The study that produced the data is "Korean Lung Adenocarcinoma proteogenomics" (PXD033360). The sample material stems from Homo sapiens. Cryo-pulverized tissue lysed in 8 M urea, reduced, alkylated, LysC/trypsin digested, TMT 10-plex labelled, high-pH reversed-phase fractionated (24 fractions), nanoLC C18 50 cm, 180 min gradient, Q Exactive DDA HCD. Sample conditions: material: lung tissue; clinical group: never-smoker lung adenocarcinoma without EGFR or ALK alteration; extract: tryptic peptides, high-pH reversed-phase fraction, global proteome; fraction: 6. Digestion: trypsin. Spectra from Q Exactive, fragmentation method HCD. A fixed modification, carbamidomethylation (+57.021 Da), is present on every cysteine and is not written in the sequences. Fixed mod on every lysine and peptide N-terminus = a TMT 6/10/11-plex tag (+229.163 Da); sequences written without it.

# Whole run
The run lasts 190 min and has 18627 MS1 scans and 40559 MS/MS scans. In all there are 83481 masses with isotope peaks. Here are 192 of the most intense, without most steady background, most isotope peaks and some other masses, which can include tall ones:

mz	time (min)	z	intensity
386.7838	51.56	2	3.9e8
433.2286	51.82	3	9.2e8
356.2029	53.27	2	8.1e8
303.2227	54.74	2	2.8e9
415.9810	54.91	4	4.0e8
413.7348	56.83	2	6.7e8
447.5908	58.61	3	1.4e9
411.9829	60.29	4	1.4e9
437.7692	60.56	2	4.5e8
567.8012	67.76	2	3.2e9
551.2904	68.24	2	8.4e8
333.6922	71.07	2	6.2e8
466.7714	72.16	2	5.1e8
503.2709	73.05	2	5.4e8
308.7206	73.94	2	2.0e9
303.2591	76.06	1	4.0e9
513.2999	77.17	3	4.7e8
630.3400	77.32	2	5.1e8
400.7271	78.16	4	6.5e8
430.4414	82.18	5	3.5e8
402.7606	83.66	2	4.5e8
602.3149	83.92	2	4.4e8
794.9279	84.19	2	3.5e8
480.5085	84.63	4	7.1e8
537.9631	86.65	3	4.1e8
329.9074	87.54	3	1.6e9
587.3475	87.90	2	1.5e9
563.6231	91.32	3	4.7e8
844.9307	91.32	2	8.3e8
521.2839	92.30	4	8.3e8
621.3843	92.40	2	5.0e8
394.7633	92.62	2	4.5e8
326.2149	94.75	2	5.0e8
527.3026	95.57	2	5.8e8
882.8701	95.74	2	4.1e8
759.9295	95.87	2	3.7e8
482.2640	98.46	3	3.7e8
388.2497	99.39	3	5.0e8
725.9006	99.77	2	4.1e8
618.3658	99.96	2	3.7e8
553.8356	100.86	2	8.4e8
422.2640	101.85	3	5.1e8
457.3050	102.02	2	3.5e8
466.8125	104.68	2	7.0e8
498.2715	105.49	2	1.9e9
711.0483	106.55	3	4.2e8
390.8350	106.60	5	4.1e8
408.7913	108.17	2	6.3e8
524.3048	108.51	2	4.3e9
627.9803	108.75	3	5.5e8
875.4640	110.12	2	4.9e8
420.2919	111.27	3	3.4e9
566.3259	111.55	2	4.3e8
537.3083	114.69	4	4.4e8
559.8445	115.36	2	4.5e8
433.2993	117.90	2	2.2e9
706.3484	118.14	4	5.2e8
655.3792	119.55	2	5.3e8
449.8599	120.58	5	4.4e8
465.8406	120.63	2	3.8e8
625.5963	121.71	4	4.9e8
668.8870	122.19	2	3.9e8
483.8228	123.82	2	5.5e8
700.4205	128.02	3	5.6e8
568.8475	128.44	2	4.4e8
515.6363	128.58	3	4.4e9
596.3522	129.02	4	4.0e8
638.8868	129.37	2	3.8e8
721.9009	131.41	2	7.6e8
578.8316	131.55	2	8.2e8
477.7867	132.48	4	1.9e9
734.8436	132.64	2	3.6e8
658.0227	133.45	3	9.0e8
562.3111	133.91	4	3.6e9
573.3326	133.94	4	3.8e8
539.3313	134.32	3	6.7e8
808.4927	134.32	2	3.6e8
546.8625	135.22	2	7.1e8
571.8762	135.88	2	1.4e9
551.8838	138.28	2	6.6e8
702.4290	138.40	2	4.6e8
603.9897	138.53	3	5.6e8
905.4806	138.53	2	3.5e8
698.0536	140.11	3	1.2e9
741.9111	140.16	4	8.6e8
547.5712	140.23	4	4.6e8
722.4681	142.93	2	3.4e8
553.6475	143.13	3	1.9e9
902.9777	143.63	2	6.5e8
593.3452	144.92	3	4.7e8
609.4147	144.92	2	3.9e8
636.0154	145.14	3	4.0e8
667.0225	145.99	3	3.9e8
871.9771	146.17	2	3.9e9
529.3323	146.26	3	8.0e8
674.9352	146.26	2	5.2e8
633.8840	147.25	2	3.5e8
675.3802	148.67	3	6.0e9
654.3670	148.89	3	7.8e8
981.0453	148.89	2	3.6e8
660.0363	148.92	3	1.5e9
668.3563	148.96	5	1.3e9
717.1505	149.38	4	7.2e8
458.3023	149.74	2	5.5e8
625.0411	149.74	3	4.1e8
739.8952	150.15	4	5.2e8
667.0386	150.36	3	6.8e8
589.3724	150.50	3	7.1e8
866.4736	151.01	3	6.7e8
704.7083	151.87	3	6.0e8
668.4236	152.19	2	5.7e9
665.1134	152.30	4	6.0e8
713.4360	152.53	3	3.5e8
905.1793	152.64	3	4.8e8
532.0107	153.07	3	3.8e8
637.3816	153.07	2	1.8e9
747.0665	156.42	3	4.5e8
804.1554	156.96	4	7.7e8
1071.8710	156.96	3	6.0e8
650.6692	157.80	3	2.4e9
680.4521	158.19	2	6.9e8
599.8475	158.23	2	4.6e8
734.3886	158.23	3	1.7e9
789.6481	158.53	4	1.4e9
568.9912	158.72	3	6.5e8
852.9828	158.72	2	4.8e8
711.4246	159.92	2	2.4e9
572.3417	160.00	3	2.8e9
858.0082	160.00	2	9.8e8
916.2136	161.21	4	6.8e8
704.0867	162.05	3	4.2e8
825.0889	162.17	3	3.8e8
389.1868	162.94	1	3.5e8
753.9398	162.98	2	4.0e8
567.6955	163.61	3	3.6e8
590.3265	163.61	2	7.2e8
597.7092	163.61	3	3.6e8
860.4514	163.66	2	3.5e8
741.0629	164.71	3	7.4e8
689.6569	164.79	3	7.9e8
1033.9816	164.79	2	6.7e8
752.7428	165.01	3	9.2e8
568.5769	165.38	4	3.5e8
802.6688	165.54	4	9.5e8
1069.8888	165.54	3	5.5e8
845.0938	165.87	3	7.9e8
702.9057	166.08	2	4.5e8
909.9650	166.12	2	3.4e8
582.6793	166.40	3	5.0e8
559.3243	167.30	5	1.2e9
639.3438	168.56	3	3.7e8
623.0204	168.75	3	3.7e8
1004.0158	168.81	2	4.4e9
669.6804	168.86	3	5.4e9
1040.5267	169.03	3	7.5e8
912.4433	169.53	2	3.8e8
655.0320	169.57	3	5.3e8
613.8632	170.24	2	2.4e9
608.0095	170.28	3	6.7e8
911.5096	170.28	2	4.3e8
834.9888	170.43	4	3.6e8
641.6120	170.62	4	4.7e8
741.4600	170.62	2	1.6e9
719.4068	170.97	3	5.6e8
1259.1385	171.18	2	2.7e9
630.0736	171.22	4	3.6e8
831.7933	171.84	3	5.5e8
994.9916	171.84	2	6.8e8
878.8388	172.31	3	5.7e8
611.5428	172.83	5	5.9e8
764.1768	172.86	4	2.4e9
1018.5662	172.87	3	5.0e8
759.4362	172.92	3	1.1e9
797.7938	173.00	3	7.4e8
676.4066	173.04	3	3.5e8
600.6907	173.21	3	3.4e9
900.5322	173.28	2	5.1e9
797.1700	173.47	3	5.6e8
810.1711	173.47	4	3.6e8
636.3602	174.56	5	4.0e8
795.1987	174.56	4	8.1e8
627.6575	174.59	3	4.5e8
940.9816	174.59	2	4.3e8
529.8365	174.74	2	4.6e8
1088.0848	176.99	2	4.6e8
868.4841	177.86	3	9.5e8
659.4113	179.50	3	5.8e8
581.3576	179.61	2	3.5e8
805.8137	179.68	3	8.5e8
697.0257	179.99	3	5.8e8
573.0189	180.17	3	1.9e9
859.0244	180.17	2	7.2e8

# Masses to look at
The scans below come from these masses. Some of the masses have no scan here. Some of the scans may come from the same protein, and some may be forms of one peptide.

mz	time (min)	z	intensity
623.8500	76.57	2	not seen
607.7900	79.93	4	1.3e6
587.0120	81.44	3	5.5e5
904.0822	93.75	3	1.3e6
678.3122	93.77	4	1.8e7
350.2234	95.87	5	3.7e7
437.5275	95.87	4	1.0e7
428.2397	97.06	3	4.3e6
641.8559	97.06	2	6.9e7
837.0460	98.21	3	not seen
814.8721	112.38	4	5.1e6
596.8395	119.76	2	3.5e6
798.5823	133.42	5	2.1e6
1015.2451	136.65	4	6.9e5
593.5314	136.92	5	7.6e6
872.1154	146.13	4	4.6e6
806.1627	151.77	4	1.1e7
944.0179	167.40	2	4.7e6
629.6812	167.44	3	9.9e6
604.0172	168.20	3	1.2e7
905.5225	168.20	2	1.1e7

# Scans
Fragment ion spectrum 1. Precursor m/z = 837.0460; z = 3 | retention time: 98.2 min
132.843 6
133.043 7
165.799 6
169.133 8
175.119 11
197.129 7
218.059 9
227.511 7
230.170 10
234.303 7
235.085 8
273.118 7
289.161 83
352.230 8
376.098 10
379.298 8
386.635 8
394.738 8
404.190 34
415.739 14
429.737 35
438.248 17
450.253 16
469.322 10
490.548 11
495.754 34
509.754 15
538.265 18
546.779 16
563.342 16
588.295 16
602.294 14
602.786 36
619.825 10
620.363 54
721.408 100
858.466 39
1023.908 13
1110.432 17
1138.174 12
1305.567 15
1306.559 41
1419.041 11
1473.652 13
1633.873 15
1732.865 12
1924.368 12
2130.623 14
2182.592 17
Proposed peptide: GYIGTHCGQPVCESGCLN[Deamidated]GGR (98%)
Assigned peaks: 133.043 (imm C(cam)); 169.133 (internal-PV-CO); 175.119 (y1); 197.129 (internal-PV); 218.059 (internal-CG); 230.170 (whole tag); 289.161 (y3); 404.190 (y4); 429.737 (b6 2+); 450.253 (b2); 509.754 (b7 2+); 538.265 (b8 2+); 563.342 (b3); 602.294 (b9 2+); 620.363 (b4); 721.408 (b5); 858.466 (b6); 1110.432 (y10); 1306.559 (y12)

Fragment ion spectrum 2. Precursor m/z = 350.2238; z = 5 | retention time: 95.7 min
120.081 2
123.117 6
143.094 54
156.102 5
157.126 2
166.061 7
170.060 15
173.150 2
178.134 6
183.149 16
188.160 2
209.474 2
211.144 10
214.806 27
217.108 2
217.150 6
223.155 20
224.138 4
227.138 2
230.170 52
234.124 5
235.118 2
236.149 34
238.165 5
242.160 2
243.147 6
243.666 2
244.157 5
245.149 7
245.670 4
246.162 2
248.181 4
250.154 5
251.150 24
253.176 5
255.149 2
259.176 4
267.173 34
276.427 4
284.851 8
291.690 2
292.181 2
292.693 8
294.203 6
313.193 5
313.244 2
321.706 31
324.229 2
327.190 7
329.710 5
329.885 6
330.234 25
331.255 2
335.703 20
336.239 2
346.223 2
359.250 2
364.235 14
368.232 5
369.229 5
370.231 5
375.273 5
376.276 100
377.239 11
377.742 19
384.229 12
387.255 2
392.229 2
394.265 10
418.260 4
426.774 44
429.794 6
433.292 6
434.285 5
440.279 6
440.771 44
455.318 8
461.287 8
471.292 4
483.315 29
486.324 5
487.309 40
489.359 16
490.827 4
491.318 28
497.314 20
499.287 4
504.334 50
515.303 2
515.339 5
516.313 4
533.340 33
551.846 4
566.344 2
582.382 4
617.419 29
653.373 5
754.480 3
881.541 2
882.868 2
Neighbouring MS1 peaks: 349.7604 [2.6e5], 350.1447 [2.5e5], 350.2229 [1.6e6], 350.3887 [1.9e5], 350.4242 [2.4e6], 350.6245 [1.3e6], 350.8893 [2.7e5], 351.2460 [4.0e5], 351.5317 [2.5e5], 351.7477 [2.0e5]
Proposed peptide: FRHPLLHIQK (99%)
Assigned peaks: 120.081 (imm F); 183.149 (internal-PL-CO); 211.144 (internal-PL); 223.155 (internal-LH-CO); 224.138 (b3 3+); 230.170 (whole tag); 235.118 (internal-HP); 244.157 (y2-NH3 2+); 251.150 (internal-LH); 267.173 (b2 2+); 324.229 (internal-PLL); 327.190 (b3-NH3 2+); 335.703 (b3 2+); 359.250 (y1-NH3); 364.235 (internal-LLH); 369.229 (y4-NH3 2+); 376.276 (y1); 377.239 (b1); 377.742 (y4 2+); 384.229 (b4 2+); 434.285 (y5 2+); 440.771 (b5 2+); 461.287 (internal-HPLL); 486.324 (y2-H2O); 487.309 (y2-NH3); 490.827 (y6 2+); 497.314 (b6 2+); 504.334 (y2); 516.313 (b2-NH3); 533.340 (b2); 617.419 (y3); 653.373 (b3-NH3); 754.480 (y4)

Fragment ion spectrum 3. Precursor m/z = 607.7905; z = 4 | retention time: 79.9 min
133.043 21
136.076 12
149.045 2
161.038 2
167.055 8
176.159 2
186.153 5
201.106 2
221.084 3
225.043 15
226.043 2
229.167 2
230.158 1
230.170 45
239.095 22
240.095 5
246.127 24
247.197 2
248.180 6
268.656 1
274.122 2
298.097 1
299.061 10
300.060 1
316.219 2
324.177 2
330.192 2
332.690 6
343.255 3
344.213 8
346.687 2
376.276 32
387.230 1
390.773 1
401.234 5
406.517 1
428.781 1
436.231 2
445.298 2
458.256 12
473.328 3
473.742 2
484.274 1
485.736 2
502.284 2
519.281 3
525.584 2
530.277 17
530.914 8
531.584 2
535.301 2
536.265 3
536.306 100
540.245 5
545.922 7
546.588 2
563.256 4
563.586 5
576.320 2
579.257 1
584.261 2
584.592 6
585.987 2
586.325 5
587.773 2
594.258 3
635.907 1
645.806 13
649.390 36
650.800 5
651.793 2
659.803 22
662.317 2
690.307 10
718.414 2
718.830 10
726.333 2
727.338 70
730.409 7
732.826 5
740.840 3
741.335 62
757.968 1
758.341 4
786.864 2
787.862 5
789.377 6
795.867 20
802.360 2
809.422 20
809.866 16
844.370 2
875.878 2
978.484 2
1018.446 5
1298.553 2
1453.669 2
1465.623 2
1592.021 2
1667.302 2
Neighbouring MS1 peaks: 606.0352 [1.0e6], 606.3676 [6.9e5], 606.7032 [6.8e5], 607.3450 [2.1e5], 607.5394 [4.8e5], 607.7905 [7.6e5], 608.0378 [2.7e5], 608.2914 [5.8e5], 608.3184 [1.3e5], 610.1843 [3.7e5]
Proposed peptide: NGECVNDRGSYHCICK selected as M+1 (99%)
Assigned peaks: 133.043 (imm C(cam)); 136.076 (imm Y); 230.170 (whole tag); 246.127 (internal-CI-CO); 268.656 (y2 2+); 274.122 (internal-CI); 298.097 (internal-HC); 316.219 (a1); 344.213 (b1); 376.276 (y1); 401.234 (b2); 473.742 (y5 2+); 502.284 (a3); 519.281 (y2-NH3); 530.277 (b3); 536.306 (y2); 540.245 (b12 3+); 587.773 (b8 2+); 649.390 (y3); 650.800 (b10-H2O 2+); 659.803 (b10 2+); 662.317 (a4); 690.307 (b4); 732.826 (b11-NH3 2+); 741.335 (b11 2+); 789.377 (b5); 809.422 (y4); 809.866 (b12 2+); 1018.446 (b7)

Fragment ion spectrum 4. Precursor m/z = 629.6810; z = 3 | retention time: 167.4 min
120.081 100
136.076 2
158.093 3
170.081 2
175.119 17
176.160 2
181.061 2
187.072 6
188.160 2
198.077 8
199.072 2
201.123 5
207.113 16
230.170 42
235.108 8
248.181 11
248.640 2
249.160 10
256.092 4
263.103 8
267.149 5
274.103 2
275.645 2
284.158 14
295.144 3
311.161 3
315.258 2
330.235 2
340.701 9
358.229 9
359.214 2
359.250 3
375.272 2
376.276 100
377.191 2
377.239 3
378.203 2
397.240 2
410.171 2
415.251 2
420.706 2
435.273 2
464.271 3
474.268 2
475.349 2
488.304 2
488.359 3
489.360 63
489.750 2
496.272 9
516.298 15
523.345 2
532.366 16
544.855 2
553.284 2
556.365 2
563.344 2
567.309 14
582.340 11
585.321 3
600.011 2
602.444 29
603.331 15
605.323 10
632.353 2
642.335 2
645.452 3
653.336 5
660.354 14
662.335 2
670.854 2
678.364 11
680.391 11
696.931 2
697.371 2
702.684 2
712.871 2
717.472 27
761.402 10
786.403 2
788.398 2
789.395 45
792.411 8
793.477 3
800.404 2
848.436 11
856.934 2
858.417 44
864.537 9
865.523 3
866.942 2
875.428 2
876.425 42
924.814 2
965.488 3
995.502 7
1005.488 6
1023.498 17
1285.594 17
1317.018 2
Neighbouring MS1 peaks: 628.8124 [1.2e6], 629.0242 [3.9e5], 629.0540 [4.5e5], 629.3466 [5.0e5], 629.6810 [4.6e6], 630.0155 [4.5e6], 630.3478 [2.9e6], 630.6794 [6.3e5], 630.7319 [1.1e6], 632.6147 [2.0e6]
Proposed peptide: QGTSGESFFDLLK (99%)
Assigned peaks: 120.081 (imm F); 187.072 (internal-GE); 207.113 (internal-SF-CO); 230.170 (whole tag); 235.108 (internal-SF); 256.092 (internal-SGE-H2O); 263.103 (internal-FD); 267.149 (internal-FF-CO); 274.103 (internal-SGE); 295.144 (internal-FF); 330.235 (a1); 358.229 (b1); 359.250 (y1-NH3); 376.276 (y1); 397.240 (b2-H2O); 410.171 (internal-FFD); 415.251 (b2); 488.304 (a3); 489.360 (y2); 516.298 (b3); 585.321 (b4-H2O); 602.444 (y3); 603.331 (b4); 632.353 (a5); 660.354 (b5); 717.472 (y4); 761.402 (a6); 789.395 (b6); 848.436 (a7); 858.417 (b7-H2O); 864.537 (y5); 876.425 (b7); 995.502 (a8); 1005.488 (b8-H2O); 1023.498 (b8); 1285.594 (b10)

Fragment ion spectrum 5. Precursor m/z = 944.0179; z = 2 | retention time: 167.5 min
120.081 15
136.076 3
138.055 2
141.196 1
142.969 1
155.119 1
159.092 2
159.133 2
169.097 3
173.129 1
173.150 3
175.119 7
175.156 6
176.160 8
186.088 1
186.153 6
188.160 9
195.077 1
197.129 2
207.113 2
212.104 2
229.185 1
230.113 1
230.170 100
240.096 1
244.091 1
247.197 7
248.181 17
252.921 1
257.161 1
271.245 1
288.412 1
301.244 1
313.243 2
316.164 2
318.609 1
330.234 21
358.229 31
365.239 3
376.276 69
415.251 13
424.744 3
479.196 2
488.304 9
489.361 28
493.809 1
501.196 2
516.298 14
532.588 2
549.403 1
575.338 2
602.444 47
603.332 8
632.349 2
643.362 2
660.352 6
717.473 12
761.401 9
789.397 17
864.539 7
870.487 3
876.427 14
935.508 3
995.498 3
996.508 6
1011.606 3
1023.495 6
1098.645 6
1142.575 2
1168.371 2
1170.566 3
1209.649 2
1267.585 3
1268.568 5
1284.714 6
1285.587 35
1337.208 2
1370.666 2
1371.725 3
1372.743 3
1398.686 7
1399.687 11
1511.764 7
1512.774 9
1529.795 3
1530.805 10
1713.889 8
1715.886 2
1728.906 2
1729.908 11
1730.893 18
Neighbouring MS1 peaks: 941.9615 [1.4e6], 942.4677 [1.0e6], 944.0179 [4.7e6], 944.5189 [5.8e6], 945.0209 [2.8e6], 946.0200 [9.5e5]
Same neutral mass as scan 4, in a different charge state and at about the same time. The peaks in common include that scan's b7, b8, b10, y1, y2, y3, y4 and y5.
Proposed peptide: QGTSGESFFDLLK (99%)
Assigned peaks: 120.081 (imm F); 230.170 (whole tag); 330.234 (a1); 358.229 (b1); 376.276 (y1); 415.251 (b2); 488.304 (a3); 489.361 (y2); 516.298 (b3); 575.338 (a4); 602.444 (y3); 603.332 (b4); 660.352 (b5); 717.473 (y4); 761.401 (a6); 789.397 (b6); 864.539 (y5); 876.427 (b7); 935.508 (parent-NH3 2+); 995.498 (a8); 1011.606 (y6); 1023.495 (b8); 1098.645 (y7); 1142.575 (a9); 1170.566 (b9); 1267.585 (b10-H2O); 1268.568 (b10-NH3); 1284.714 (y9); 1285.587 (b10); 1371.725 (y10); 1398.686 (b11); 1399.687 (b11 isotope); 1511.764 (b12); 1512.774 (y12-NH3); 1529.795 (y12)

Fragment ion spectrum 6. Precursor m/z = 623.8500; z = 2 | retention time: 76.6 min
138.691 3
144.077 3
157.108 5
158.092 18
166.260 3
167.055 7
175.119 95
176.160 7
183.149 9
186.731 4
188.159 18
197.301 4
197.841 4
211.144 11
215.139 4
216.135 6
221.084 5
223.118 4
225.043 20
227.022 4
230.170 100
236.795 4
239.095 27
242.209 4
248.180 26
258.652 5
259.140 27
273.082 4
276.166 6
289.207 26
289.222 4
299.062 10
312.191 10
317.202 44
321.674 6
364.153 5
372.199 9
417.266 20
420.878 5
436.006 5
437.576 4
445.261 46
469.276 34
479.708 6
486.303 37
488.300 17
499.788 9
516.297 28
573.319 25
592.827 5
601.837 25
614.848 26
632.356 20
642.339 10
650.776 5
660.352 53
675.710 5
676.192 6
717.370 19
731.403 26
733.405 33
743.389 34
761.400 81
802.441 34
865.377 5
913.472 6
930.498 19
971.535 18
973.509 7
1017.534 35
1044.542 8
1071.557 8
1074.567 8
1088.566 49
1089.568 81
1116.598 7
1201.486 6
Proposed peptide: SQAGSTPLTR (99%)
Assigned peaks: 157.108 (y1-H2O); 158.092 (y1-NH3); 175.119 (y1); 183.149 (internal-PL-CO); 211.144 (internal-PL); 215.139 (internal-LT); 230.170 (whole tag); 259.140 (y2-NH3); 276.166 (y2); 289.207 (a1); 312.191 (internal-TPL); 317.202 (b1); 417.266 (a2); 445.261 (b2); 469.276 (y4-NH3); 486.303 (y4); 488.300 (a3); 516.297 (b3); 573.319 (b4); 614.848 (parent-H2O 2+); 632.356 (a5); 642.339 (b5-H2O); 660.352 (b5); 731.403 (y7); 733.405 (a6); 743.389 (b6-H2O); 761.400 (b6); 802.441 (y8); 913.472 (y9-NH3); 930.498 (y9); 971.535 (b8)

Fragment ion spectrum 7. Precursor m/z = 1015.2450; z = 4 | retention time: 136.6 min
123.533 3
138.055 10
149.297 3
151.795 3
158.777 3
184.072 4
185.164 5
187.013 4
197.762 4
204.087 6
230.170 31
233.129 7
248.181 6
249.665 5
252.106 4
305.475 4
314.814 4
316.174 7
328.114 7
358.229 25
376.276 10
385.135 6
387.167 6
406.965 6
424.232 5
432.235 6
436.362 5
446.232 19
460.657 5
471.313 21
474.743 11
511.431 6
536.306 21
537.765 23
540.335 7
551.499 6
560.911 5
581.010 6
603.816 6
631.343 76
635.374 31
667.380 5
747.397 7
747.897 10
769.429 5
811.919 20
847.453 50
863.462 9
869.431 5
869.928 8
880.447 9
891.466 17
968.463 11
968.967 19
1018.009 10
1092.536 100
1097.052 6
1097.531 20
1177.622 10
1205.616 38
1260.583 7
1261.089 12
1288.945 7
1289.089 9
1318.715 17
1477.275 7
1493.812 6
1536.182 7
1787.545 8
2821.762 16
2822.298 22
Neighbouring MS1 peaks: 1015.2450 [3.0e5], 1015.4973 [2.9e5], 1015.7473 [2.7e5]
Proposed peptide: QICPYGSGIIVGPDDSAVDM[Oxidation]DECKEPDVCK (99%)
Assigned peaks: 230.170 (whole tag); 328.114 (internal-PDD); 358.229 (b1); 376.276 (y1); 385.135 (internal-GPDD); 424.232 (y5 2+); 471.313 (b2); 536.306 (y2); 631.343 (b3); 635.374 (y3); 667.380 (y7 2+); 747.397 (y8 2+); 747.897 (y8 2+ isotope); 811.919 (y9 2+); 847.453 (y5); 863.462 (a5); 869.431 (y10 2+); 869.928 (y10 2+ isotope); 891.466 (b5); 1092.536 (b8); 1177.622 (a9); 1205.616 (b9); 1318.715 (b10)

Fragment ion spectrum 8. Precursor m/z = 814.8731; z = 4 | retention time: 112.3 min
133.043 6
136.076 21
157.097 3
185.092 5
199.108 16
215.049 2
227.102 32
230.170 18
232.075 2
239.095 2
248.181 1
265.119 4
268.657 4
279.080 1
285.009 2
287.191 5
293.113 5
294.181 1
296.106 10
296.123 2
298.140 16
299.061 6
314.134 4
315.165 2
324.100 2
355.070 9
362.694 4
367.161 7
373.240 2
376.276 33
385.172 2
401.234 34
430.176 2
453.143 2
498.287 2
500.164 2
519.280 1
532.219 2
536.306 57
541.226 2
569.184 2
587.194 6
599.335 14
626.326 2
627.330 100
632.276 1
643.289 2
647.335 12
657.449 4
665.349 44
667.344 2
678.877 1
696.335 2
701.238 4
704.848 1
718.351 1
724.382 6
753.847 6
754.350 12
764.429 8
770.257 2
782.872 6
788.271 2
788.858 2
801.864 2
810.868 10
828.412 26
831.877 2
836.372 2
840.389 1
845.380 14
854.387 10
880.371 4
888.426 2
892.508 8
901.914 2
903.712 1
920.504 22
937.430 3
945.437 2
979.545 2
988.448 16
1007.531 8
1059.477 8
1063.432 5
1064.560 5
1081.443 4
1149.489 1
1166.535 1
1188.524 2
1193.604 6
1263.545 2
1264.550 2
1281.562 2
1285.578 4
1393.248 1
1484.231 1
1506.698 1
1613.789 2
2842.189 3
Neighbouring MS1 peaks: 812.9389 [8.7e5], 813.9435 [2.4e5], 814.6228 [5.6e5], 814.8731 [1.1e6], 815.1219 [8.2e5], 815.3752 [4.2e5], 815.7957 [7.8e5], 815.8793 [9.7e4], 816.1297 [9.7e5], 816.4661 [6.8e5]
Proposed peptide: GNPEPPVSGEM[Oxidation]DDNSLSPEACYECK (90%)
Assigned peaks: 133.043 (imm C(cam)); 136.076 (imm Y); 157.097 (internal-SP-CO); 185.092 (internal-SP); 199.108 (internal-PE-CO); 227.102 (internal-PE); 230.170 (whole tag); 232.075 (internal-AC); 265.119 (internal-YE-CO); 268.657 (y2 2+); 287.191 (b1); 293.113 (internal-YE); 294.181 (internal-PPV); 296.106 (internal-CY-CO); 296.123 (internal-SPE-H2O); 298.140 (internal-PEA); 314.134 (internal-SPE); 315.165 (internal-NSL); 324.100 (internal-CY); 373.240 (a2); 376.276 (y1); 385.172 (internal-SPEA); 401.234 (b2); 453.143 (internal-CYE); 498.287 (b3); 519.280 (y2-NH3); 536.306 (y2); 599.335 (a4); 627.330 (b4); 643.289 (y8 2+); 647.335 (y3-H2O); 665.349 (y3); 724.382 (b5); 828.412 (y4); 892.508 (a7); 920.504 (b7); 979.545 (a8); 988.448 (y5); 1007.531 (b8); 1059.477 (y6); 1064.560 (b9); 1188.524 (y7); 1193.604 (b10); 1285.578 (y8); 1506.698 (b13-CH4SO)

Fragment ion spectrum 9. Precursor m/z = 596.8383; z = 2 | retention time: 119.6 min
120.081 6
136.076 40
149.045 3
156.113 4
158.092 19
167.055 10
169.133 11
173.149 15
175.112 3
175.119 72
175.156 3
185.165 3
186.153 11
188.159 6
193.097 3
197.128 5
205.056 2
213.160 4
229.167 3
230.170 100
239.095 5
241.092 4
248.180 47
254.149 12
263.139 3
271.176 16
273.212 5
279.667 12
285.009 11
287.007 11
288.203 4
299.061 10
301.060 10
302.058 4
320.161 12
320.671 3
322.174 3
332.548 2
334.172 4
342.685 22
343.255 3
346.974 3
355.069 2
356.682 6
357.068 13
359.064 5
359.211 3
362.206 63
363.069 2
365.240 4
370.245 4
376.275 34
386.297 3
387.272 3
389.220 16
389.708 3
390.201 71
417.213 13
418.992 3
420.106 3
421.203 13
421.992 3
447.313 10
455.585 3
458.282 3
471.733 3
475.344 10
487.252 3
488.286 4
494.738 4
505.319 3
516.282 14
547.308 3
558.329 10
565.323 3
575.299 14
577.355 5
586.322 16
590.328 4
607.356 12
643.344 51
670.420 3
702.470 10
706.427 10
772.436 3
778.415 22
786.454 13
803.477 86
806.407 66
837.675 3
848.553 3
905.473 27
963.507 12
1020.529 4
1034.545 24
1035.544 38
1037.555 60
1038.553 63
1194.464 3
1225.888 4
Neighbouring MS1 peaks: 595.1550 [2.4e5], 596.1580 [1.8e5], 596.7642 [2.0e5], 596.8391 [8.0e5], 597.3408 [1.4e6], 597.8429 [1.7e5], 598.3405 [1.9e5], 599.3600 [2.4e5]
Proposed peptide: CPVGYVLR (99%)
Assigned peaks: 136.076 (imm Y); 158.092 (y1-NH3); 169.133 (internal-PV-CO); 175.119 (y1); 185.165 (internal-VL-CO); 197.128 (internal-PV); 213.160 (internal-VL); 230.170 (whole tag); 254.149 (internal-PVG); 263.139 (internal-YV); 271.176 (y2-NH3); 288.203 (y2); 320.161 (internal-VGY); 362.206 (a1); 370.245 (y3-NH3); 387.272 (y3); 390.201 (b1); 417.213 (internal-PVGY); 487.252 (b2); 516.282 (internal-PVGYV); 558.329 (a3); 586.322 (b3); 590.328 (y5-NH3); 607.356 (y5); 643.344 (b4); 706.427 (y6); 778.415 (a5); 786.454 (y7-NH3); 803.477 (y7); 806.407 (b5); 905.473 (b6)

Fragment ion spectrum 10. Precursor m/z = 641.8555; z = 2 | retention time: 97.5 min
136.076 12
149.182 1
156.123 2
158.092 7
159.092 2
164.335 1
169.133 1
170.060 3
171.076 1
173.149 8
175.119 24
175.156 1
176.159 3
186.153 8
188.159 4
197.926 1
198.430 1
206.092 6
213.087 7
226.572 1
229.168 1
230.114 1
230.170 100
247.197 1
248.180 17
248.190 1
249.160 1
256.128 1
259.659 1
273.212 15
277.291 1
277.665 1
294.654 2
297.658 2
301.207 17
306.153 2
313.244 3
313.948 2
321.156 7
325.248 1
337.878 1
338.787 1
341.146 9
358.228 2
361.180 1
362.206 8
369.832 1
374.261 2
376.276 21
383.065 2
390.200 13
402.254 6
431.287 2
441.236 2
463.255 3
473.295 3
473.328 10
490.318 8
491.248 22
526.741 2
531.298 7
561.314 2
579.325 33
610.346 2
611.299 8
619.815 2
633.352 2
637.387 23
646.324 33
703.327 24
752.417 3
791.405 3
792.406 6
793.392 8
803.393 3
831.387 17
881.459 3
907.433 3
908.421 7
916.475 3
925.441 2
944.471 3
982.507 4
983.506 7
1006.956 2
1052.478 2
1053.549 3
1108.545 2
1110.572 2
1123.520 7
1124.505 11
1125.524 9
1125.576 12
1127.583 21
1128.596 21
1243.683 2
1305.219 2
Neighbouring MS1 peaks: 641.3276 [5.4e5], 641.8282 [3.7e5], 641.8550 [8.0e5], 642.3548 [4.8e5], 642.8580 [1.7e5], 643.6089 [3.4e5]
Proposed peptide: ATEDFNK (99%)
Assigned peaks: 230.170 (whole tag); 273.212 (a1); 301.207 (b1); 374.261 (a2); 376.276 (y1); 402.254 (b2); 441.236 (y5 2+); 473.295 (y2-NH3); 490.318 (y2); 531.298 (b3); 637.387 (y3); 646.324 (b4); 752.417 (y4); 793.392 (b5); 881.459 (y5); 907.433 (b6); 982.507 (y6)
Likely co-fragmented peptide: CTPDQLYR [z=2] - 175.119 (y1); 491.248 (b2); 579.325 (y4); 703.327 (b4); 791.405 (y6); 831.387 (b5); 944.471 (b6)

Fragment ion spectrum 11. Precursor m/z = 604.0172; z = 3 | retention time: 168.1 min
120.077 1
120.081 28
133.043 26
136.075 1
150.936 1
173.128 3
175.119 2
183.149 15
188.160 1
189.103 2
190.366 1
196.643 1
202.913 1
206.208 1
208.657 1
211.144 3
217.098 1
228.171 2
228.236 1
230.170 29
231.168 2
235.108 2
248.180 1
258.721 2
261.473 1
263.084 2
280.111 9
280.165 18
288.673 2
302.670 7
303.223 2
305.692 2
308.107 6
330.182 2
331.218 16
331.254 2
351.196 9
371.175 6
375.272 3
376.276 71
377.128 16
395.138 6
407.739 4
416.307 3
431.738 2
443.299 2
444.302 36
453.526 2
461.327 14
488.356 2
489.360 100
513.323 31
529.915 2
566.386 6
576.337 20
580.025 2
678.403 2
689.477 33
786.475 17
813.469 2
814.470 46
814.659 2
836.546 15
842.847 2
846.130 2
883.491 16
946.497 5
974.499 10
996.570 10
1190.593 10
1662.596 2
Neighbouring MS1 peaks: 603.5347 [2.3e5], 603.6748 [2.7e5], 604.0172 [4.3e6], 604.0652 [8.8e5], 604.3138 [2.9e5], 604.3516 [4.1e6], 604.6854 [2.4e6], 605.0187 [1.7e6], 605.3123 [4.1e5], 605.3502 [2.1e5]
Proposed peptide: TLCPLCFSILK (99%)
Assigned peaks: 120.081 (imm F); 133.043 (imm C(cam)); 183.149 (internal-PL-CO); 211.144 (internal-PL); 217.098 (internal-FS-H2O); 230.170 (whole tag); 235.108 (internal-FS); 280.111 (internal-CF-CO); 303.223 (a1); 308.107 (internal-CF); 331.218 (b1); 371.175 (internal-LCP); 376.276 (y1); 377.128 (internal-CFS-H2O); 395.138 (internal-CFS); 416.307 (a2); 444.302 (b2); 489.360 (y2); 576.337 (a3); 689.477 (y4); 786.475 (a5); 814.470 (b5); 836.546 (y5); 974.499 (b6); 996.570 (y6); 1190.593 (b8-H2O)

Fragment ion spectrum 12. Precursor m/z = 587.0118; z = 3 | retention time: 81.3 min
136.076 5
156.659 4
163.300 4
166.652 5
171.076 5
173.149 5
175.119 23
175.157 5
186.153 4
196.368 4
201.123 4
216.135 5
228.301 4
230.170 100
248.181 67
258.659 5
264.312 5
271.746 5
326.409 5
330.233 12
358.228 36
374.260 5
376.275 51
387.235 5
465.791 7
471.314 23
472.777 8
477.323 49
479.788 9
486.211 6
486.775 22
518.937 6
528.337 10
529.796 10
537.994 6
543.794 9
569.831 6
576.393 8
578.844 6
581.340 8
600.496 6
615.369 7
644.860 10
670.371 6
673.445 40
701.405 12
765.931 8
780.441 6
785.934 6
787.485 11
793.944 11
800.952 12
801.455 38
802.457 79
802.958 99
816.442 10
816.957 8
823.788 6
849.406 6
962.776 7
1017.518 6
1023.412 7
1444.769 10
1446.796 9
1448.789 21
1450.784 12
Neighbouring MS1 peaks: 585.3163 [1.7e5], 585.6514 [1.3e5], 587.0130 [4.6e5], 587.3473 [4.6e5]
Proposed peptide: QIGSSNRNPVTK (99%)
Assigned peaks: 230.170 (whole tag); 330.233 (a1); 358.228 (b1); 376.275 (y1); 471.314 (b2); 477.323 (y2); 486.775 (b7 2+); 528.337 (b3); 543.794 (b8 2+); 576.393 (y3); 581.340 (parent-NH3 3+); 615.369 (b4); 644.860 (y10 2+); 673.445 (y4); 701.405 (y11 2+); 787.485 (y5); 816.442 (b6)

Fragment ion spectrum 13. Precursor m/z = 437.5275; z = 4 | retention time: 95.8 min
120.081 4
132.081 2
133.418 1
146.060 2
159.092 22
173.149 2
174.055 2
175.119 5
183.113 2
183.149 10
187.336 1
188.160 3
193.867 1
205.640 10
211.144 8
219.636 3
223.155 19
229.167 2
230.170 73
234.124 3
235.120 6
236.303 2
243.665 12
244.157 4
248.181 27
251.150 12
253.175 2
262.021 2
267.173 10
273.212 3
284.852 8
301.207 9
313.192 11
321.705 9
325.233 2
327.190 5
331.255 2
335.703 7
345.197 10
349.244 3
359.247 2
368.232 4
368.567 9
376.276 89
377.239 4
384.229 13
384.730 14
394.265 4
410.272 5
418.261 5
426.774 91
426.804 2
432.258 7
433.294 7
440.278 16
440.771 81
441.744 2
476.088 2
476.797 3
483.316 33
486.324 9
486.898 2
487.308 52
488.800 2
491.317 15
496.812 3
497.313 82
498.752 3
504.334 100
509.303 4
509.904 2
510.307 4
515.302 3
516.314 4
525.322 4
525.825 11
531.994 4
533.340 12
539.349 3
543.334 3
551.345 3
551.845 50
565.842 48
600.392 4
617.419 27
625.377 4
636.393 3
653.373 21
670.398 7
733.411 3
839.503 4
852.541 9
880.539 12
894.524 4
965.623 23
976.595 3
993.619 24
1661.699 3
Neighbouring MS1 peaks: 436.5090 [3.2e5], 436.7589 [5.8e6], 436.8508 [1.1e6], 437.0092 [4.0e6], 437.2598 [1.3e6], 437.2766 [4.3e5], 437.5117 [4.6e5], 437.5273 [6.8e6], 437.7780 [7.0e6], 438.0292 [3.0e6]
Same neutral mass as scan 2, in a different charge state and at about the same time. Recurring here: scan 2's b2 2+, b3 2+, b4 2+, b5 2+, b6 2+, y1, y2 and y3.
Proposed peptide: FRHPLLHIQK (99%)
Assigned peaks: 120.081 (imm F); 183.149 (internal-PL-CO); 211.144 (internal-PL); 223.155 (internal-LH-CO); 230.170 (whole tag); 235.120 (internal-HP); 244.157 (y2-NH3 2+); 251.150 (internal-LH); 267.173 (b2 2+); 327.190 (b3-NH3 2+); 335.703 (b3 2+); 349.244 (a1); 359.247 (y1-NH3); 376.276 (y1); 377.239 (b1); 384.229 (b4 2+); 432.258 (b5-NH3 2+); 440.771 (b5 2+); 486.324 (y2-H2O); 487.308 (y2-NH3); 488.800 (b6-NH3 2+); 497.313 (b6 2+); 504.334 (y2); 516.314 (b2-NH3); 533.340 (b2); 539.349 (y7 2+); 565.842 (b7 2+); 600.392 (y3-NH3); 617.419 (y3); 653.373 (b3-NH3); 670.398 (b3); 852.541 (a5); 880.539 (b5); 965.623 (a6); 976.595 (b6-NH3); 993.619 (b6)

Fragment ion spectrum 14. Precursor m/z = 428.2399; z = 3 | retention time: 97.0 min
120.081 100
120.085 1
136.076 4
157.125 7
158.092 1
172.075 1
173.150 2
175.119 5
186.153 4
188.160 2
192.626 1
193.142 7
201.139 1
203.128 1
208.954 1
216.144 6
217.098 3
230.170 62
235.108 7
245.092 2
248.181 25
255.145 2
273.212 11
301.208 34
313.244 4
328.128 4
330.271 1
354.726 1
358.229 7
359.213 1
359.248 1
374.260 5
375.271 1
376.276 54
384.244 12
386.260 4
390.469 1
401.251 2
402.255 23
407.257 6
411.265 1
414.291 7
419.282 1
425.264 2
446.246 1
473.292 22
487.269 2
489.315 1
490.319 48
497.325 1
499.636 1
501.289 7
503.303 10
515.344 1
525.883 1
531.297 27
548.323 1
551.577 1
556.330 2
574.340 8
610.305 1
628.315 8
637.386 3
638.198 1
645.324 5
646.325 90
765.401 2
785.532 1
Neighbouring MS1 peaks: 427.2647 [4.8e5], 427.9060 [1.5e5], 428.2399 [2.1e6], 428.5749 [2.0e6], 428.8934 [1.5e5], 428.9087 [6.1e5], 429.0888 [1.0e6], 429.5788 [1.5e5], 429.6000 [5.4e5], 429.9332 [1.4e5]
Same neutral mass as scan 10, at another charge. The peaks in common include scan 10's b1, b2, b3, b4, y1, y2 and y3.
Proposed peptide: ATEDFNK (98%)
Assigned peaks: 120.081 (imm F); 230.170 (whole tag); 273.212 (a1); 301.208 (b1); 359.248 (y1-NH3); 374.260 (a2); 376.276 (y1); 384.244 (b2-H2O); 402.255 (b2); 473.292 (y2-NH3); 490.319 (y2); 503.303 (a3); 531.297 (b3); 628.315 (b4-H2O); 637.386 (y3); 646.325 (b4)

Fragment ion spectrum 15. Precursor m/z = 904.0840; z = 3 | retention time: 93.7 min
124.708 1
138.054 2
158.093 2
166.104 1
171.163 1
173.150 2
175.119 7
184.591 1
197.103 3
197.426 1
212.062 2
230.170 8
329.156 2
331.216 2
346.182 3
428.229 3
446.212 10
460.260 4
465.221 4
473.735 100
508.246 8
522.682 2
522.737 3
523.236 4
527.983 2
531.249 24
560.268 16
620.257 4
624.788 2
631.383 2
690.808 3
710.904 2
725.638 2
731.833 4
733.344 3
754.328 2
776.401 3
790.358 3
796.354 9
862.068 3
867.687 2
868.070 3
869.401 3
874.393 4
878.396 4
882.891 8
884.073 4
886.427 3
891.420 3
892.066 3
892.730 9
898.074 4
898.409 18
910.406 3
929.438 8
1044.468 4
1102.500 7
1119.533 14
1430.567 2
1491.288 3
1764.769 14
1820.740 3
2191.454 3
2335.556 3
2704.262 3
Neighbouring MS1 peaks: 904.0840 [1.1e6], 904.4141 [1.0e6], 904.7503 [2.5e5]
Proposed peptide: TECRDIDECLQN[Deamidated]GRICNNGR (99%)
Assigned peaks: 158.093 (y1-NH3); 175.119 (y1); 230.170 (whole tag); 329.156 (y3-NH3); 331.216 (b1); 346.182 (y3); 446.212 (b5 2+); 460.260 (b2); 465.221 (y8-NH3 2+); 473.735 (y8 2+); 522.737 (y9-NH3 2+); 531.249 (y9 2+); 560.268 (b7 2+); 620.257 (y5); 624.788 (b8 2+); 731.833 (y12 2+); 733.344 (y6); 776.401 (b4); 796.354 (y13 2+); 874.393 (b5-NH3); 882.891 (b12 2+); 891.420 (b5); 898.074 (parent-H2O 3+); 898.409 (parent-NH3 3+); 910.406 (y15 2+); 929.438 (y8-NH3); 1044.468 (y9-NH3); 1102.500 (b7-NH3); 1119.533 (b7); 1764.769 (b12)

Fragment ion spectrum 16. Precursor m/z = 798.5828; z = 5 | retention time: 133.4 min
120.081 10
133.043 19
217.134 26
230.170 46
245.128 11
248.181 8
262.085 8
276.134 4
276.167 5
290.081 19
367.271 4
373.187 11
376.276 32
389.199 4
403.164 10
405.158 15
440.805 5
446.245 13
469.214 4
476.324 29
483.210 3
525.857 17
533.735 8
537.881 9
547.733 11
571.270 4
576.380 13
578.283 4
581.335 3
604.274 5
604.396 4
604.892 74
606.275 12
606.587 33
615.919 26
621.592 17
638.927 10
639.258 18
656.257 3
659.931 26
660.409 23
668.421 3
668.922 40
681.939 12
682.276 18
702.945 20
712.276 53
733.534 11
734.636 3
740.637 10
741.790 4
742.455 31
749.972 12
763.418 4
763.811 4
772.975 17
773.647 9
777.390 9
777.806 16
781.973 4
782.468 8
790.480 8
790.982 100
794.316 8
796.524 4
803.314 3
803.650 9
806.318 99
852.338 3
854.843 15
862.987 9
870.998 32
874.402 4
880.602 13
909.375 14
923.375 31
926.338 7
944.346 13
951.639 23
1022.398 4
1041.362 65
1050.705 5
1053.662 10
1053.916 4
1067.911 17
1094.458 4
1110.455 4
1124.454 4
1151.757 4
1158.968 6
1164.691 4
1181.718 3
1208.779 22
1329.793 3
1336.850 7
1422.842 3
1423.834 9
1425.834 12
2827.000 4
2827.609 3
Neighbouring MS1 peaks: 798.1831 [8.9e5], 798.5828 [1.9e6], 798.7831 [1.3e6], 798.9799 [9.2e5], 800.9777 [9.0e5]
Proposed peptide: SECCCDGGRGWGPHCEICPFQGTVAFKK selected as M+1 (99%)
Assigned peaks: 120.081 (imm F); 133.043 (imm C(cam)); 217.134 (internal-PF-CO); 230.170 (whole tag); 245.128 (internal-PF); 262.085 (internal-EC-CO); 276.134 (internal-FQ); 290.081 (internal-EC); 367.271 (y2 2+); 373.187 (internal-PFQ); 376.276 (y1); 403.164 (internal-CEI); 405.158 (internal-CPF); 440.805 (y3 2+); 446.245 (b2); 476.324 (y4 2+); 525.857 (y5 2+); 576.380 (y6 2+); 578.283 (a3); 604.892 (y7 2+); 606.275 (b3); 615.919 (b14 3+); 656.257 (b9 2+); 660.409 (y8-NH3 2+); 668.922 (y8 2+); 712.276 (b16 3+); 733.534 (y2); 742.455 (y9 2+); 749.972 (b17 3+); 777.806 (b11 2+); 781.973 (y10-H2O 2+); 782.468 (y10-NH3 2+); 790.982 (y10 2+); 803.314 (b18 3+); 803.650 (b18 3+ isotope); 806.318 (b12 2+); 854.843 (b13 2+); 870.998 (y11 2+); 880.602 (y3); 923.375 (b14 2+); 926.338 (b5); 951.639 (y4); 1041.362 (b6); 1050.705 (y5); 1067.911 (b16 2+); 1124.454 (b17 2+); 1151.757 (y6); 1208.779 (y7)

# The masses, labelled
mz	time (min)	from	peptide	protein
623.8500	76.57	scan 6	SQAGSTPLTR	SIPA1L1
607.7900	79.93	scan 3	NGECVNDRGSYHCICK selected as M+1	FBN1
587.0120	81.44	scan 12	QIGSSNRNPVTK	FBN1
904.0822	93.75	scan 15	TECRDIDECLQN[Deamidated]GRICNNGR	FBN1
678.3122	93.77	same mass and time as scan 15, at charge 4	TECRDIDECLQN[Deamidated]GRICNNGR	FBN1
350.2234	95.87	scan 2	FRHPLLHIQK	ERP44
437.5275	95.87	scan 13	FRHPLLHIQK	ERP44
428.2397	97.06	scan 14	ATEDFNK	FBN1
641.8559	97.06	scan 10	ATEDFNK	FBN1
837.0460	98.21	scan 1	GYIGTHCGQPVCESGCLN[Deamidated]GGR	FBN1
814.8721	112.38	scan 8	GNPEPPVSGEM[Oxidation]DDNSLSPEACYECK	FBN1
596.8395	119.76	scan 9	CPVGYVLR	FBN1
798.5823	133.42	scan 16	SECCCDGGRGWGPHCEICPFQGTVAFKK selected as M+1	FBN1
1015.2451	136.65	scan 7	QICPYGSGIIVGPDDSAVDM[Oxidation]DECKEPDVCK	FBN1
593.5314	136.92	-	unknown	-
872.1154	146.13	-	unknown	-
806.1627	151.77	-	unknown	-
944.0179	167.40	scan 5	QGTSGESFFDLLK	SIPA1L1
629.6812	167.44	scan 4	QGTSGESFFDLLK	SIPA1L1
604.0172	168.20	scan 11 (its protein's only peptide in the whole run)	TLCPLCFSILK	ADNP (rests on one peptide)
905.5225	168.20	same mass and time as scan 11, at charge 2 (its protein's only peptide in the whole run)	TLCPLCFSILK	ADNP (rests on one peptide)

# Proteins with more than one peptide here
- Scans 1, 3, 7, 8, 9, 10, 12, 14, 15 and 16: 9 peptides of Fibrillin-1 (FBN1, P35555). These scans cover residues 139-159, 381-387, 526-545, 2109-2138, 2232-2239, 2349-2388, 2415-2430 and 2695-2719 of its 2871 residues.
- Scans 4, 5 and 6: 2 peptides of Signal-induced proliferation-associated 1-like protein 1 (SIPA1L1, O43166). These scans cover residues 215-227 and 1400-1409 of its 1804 residues.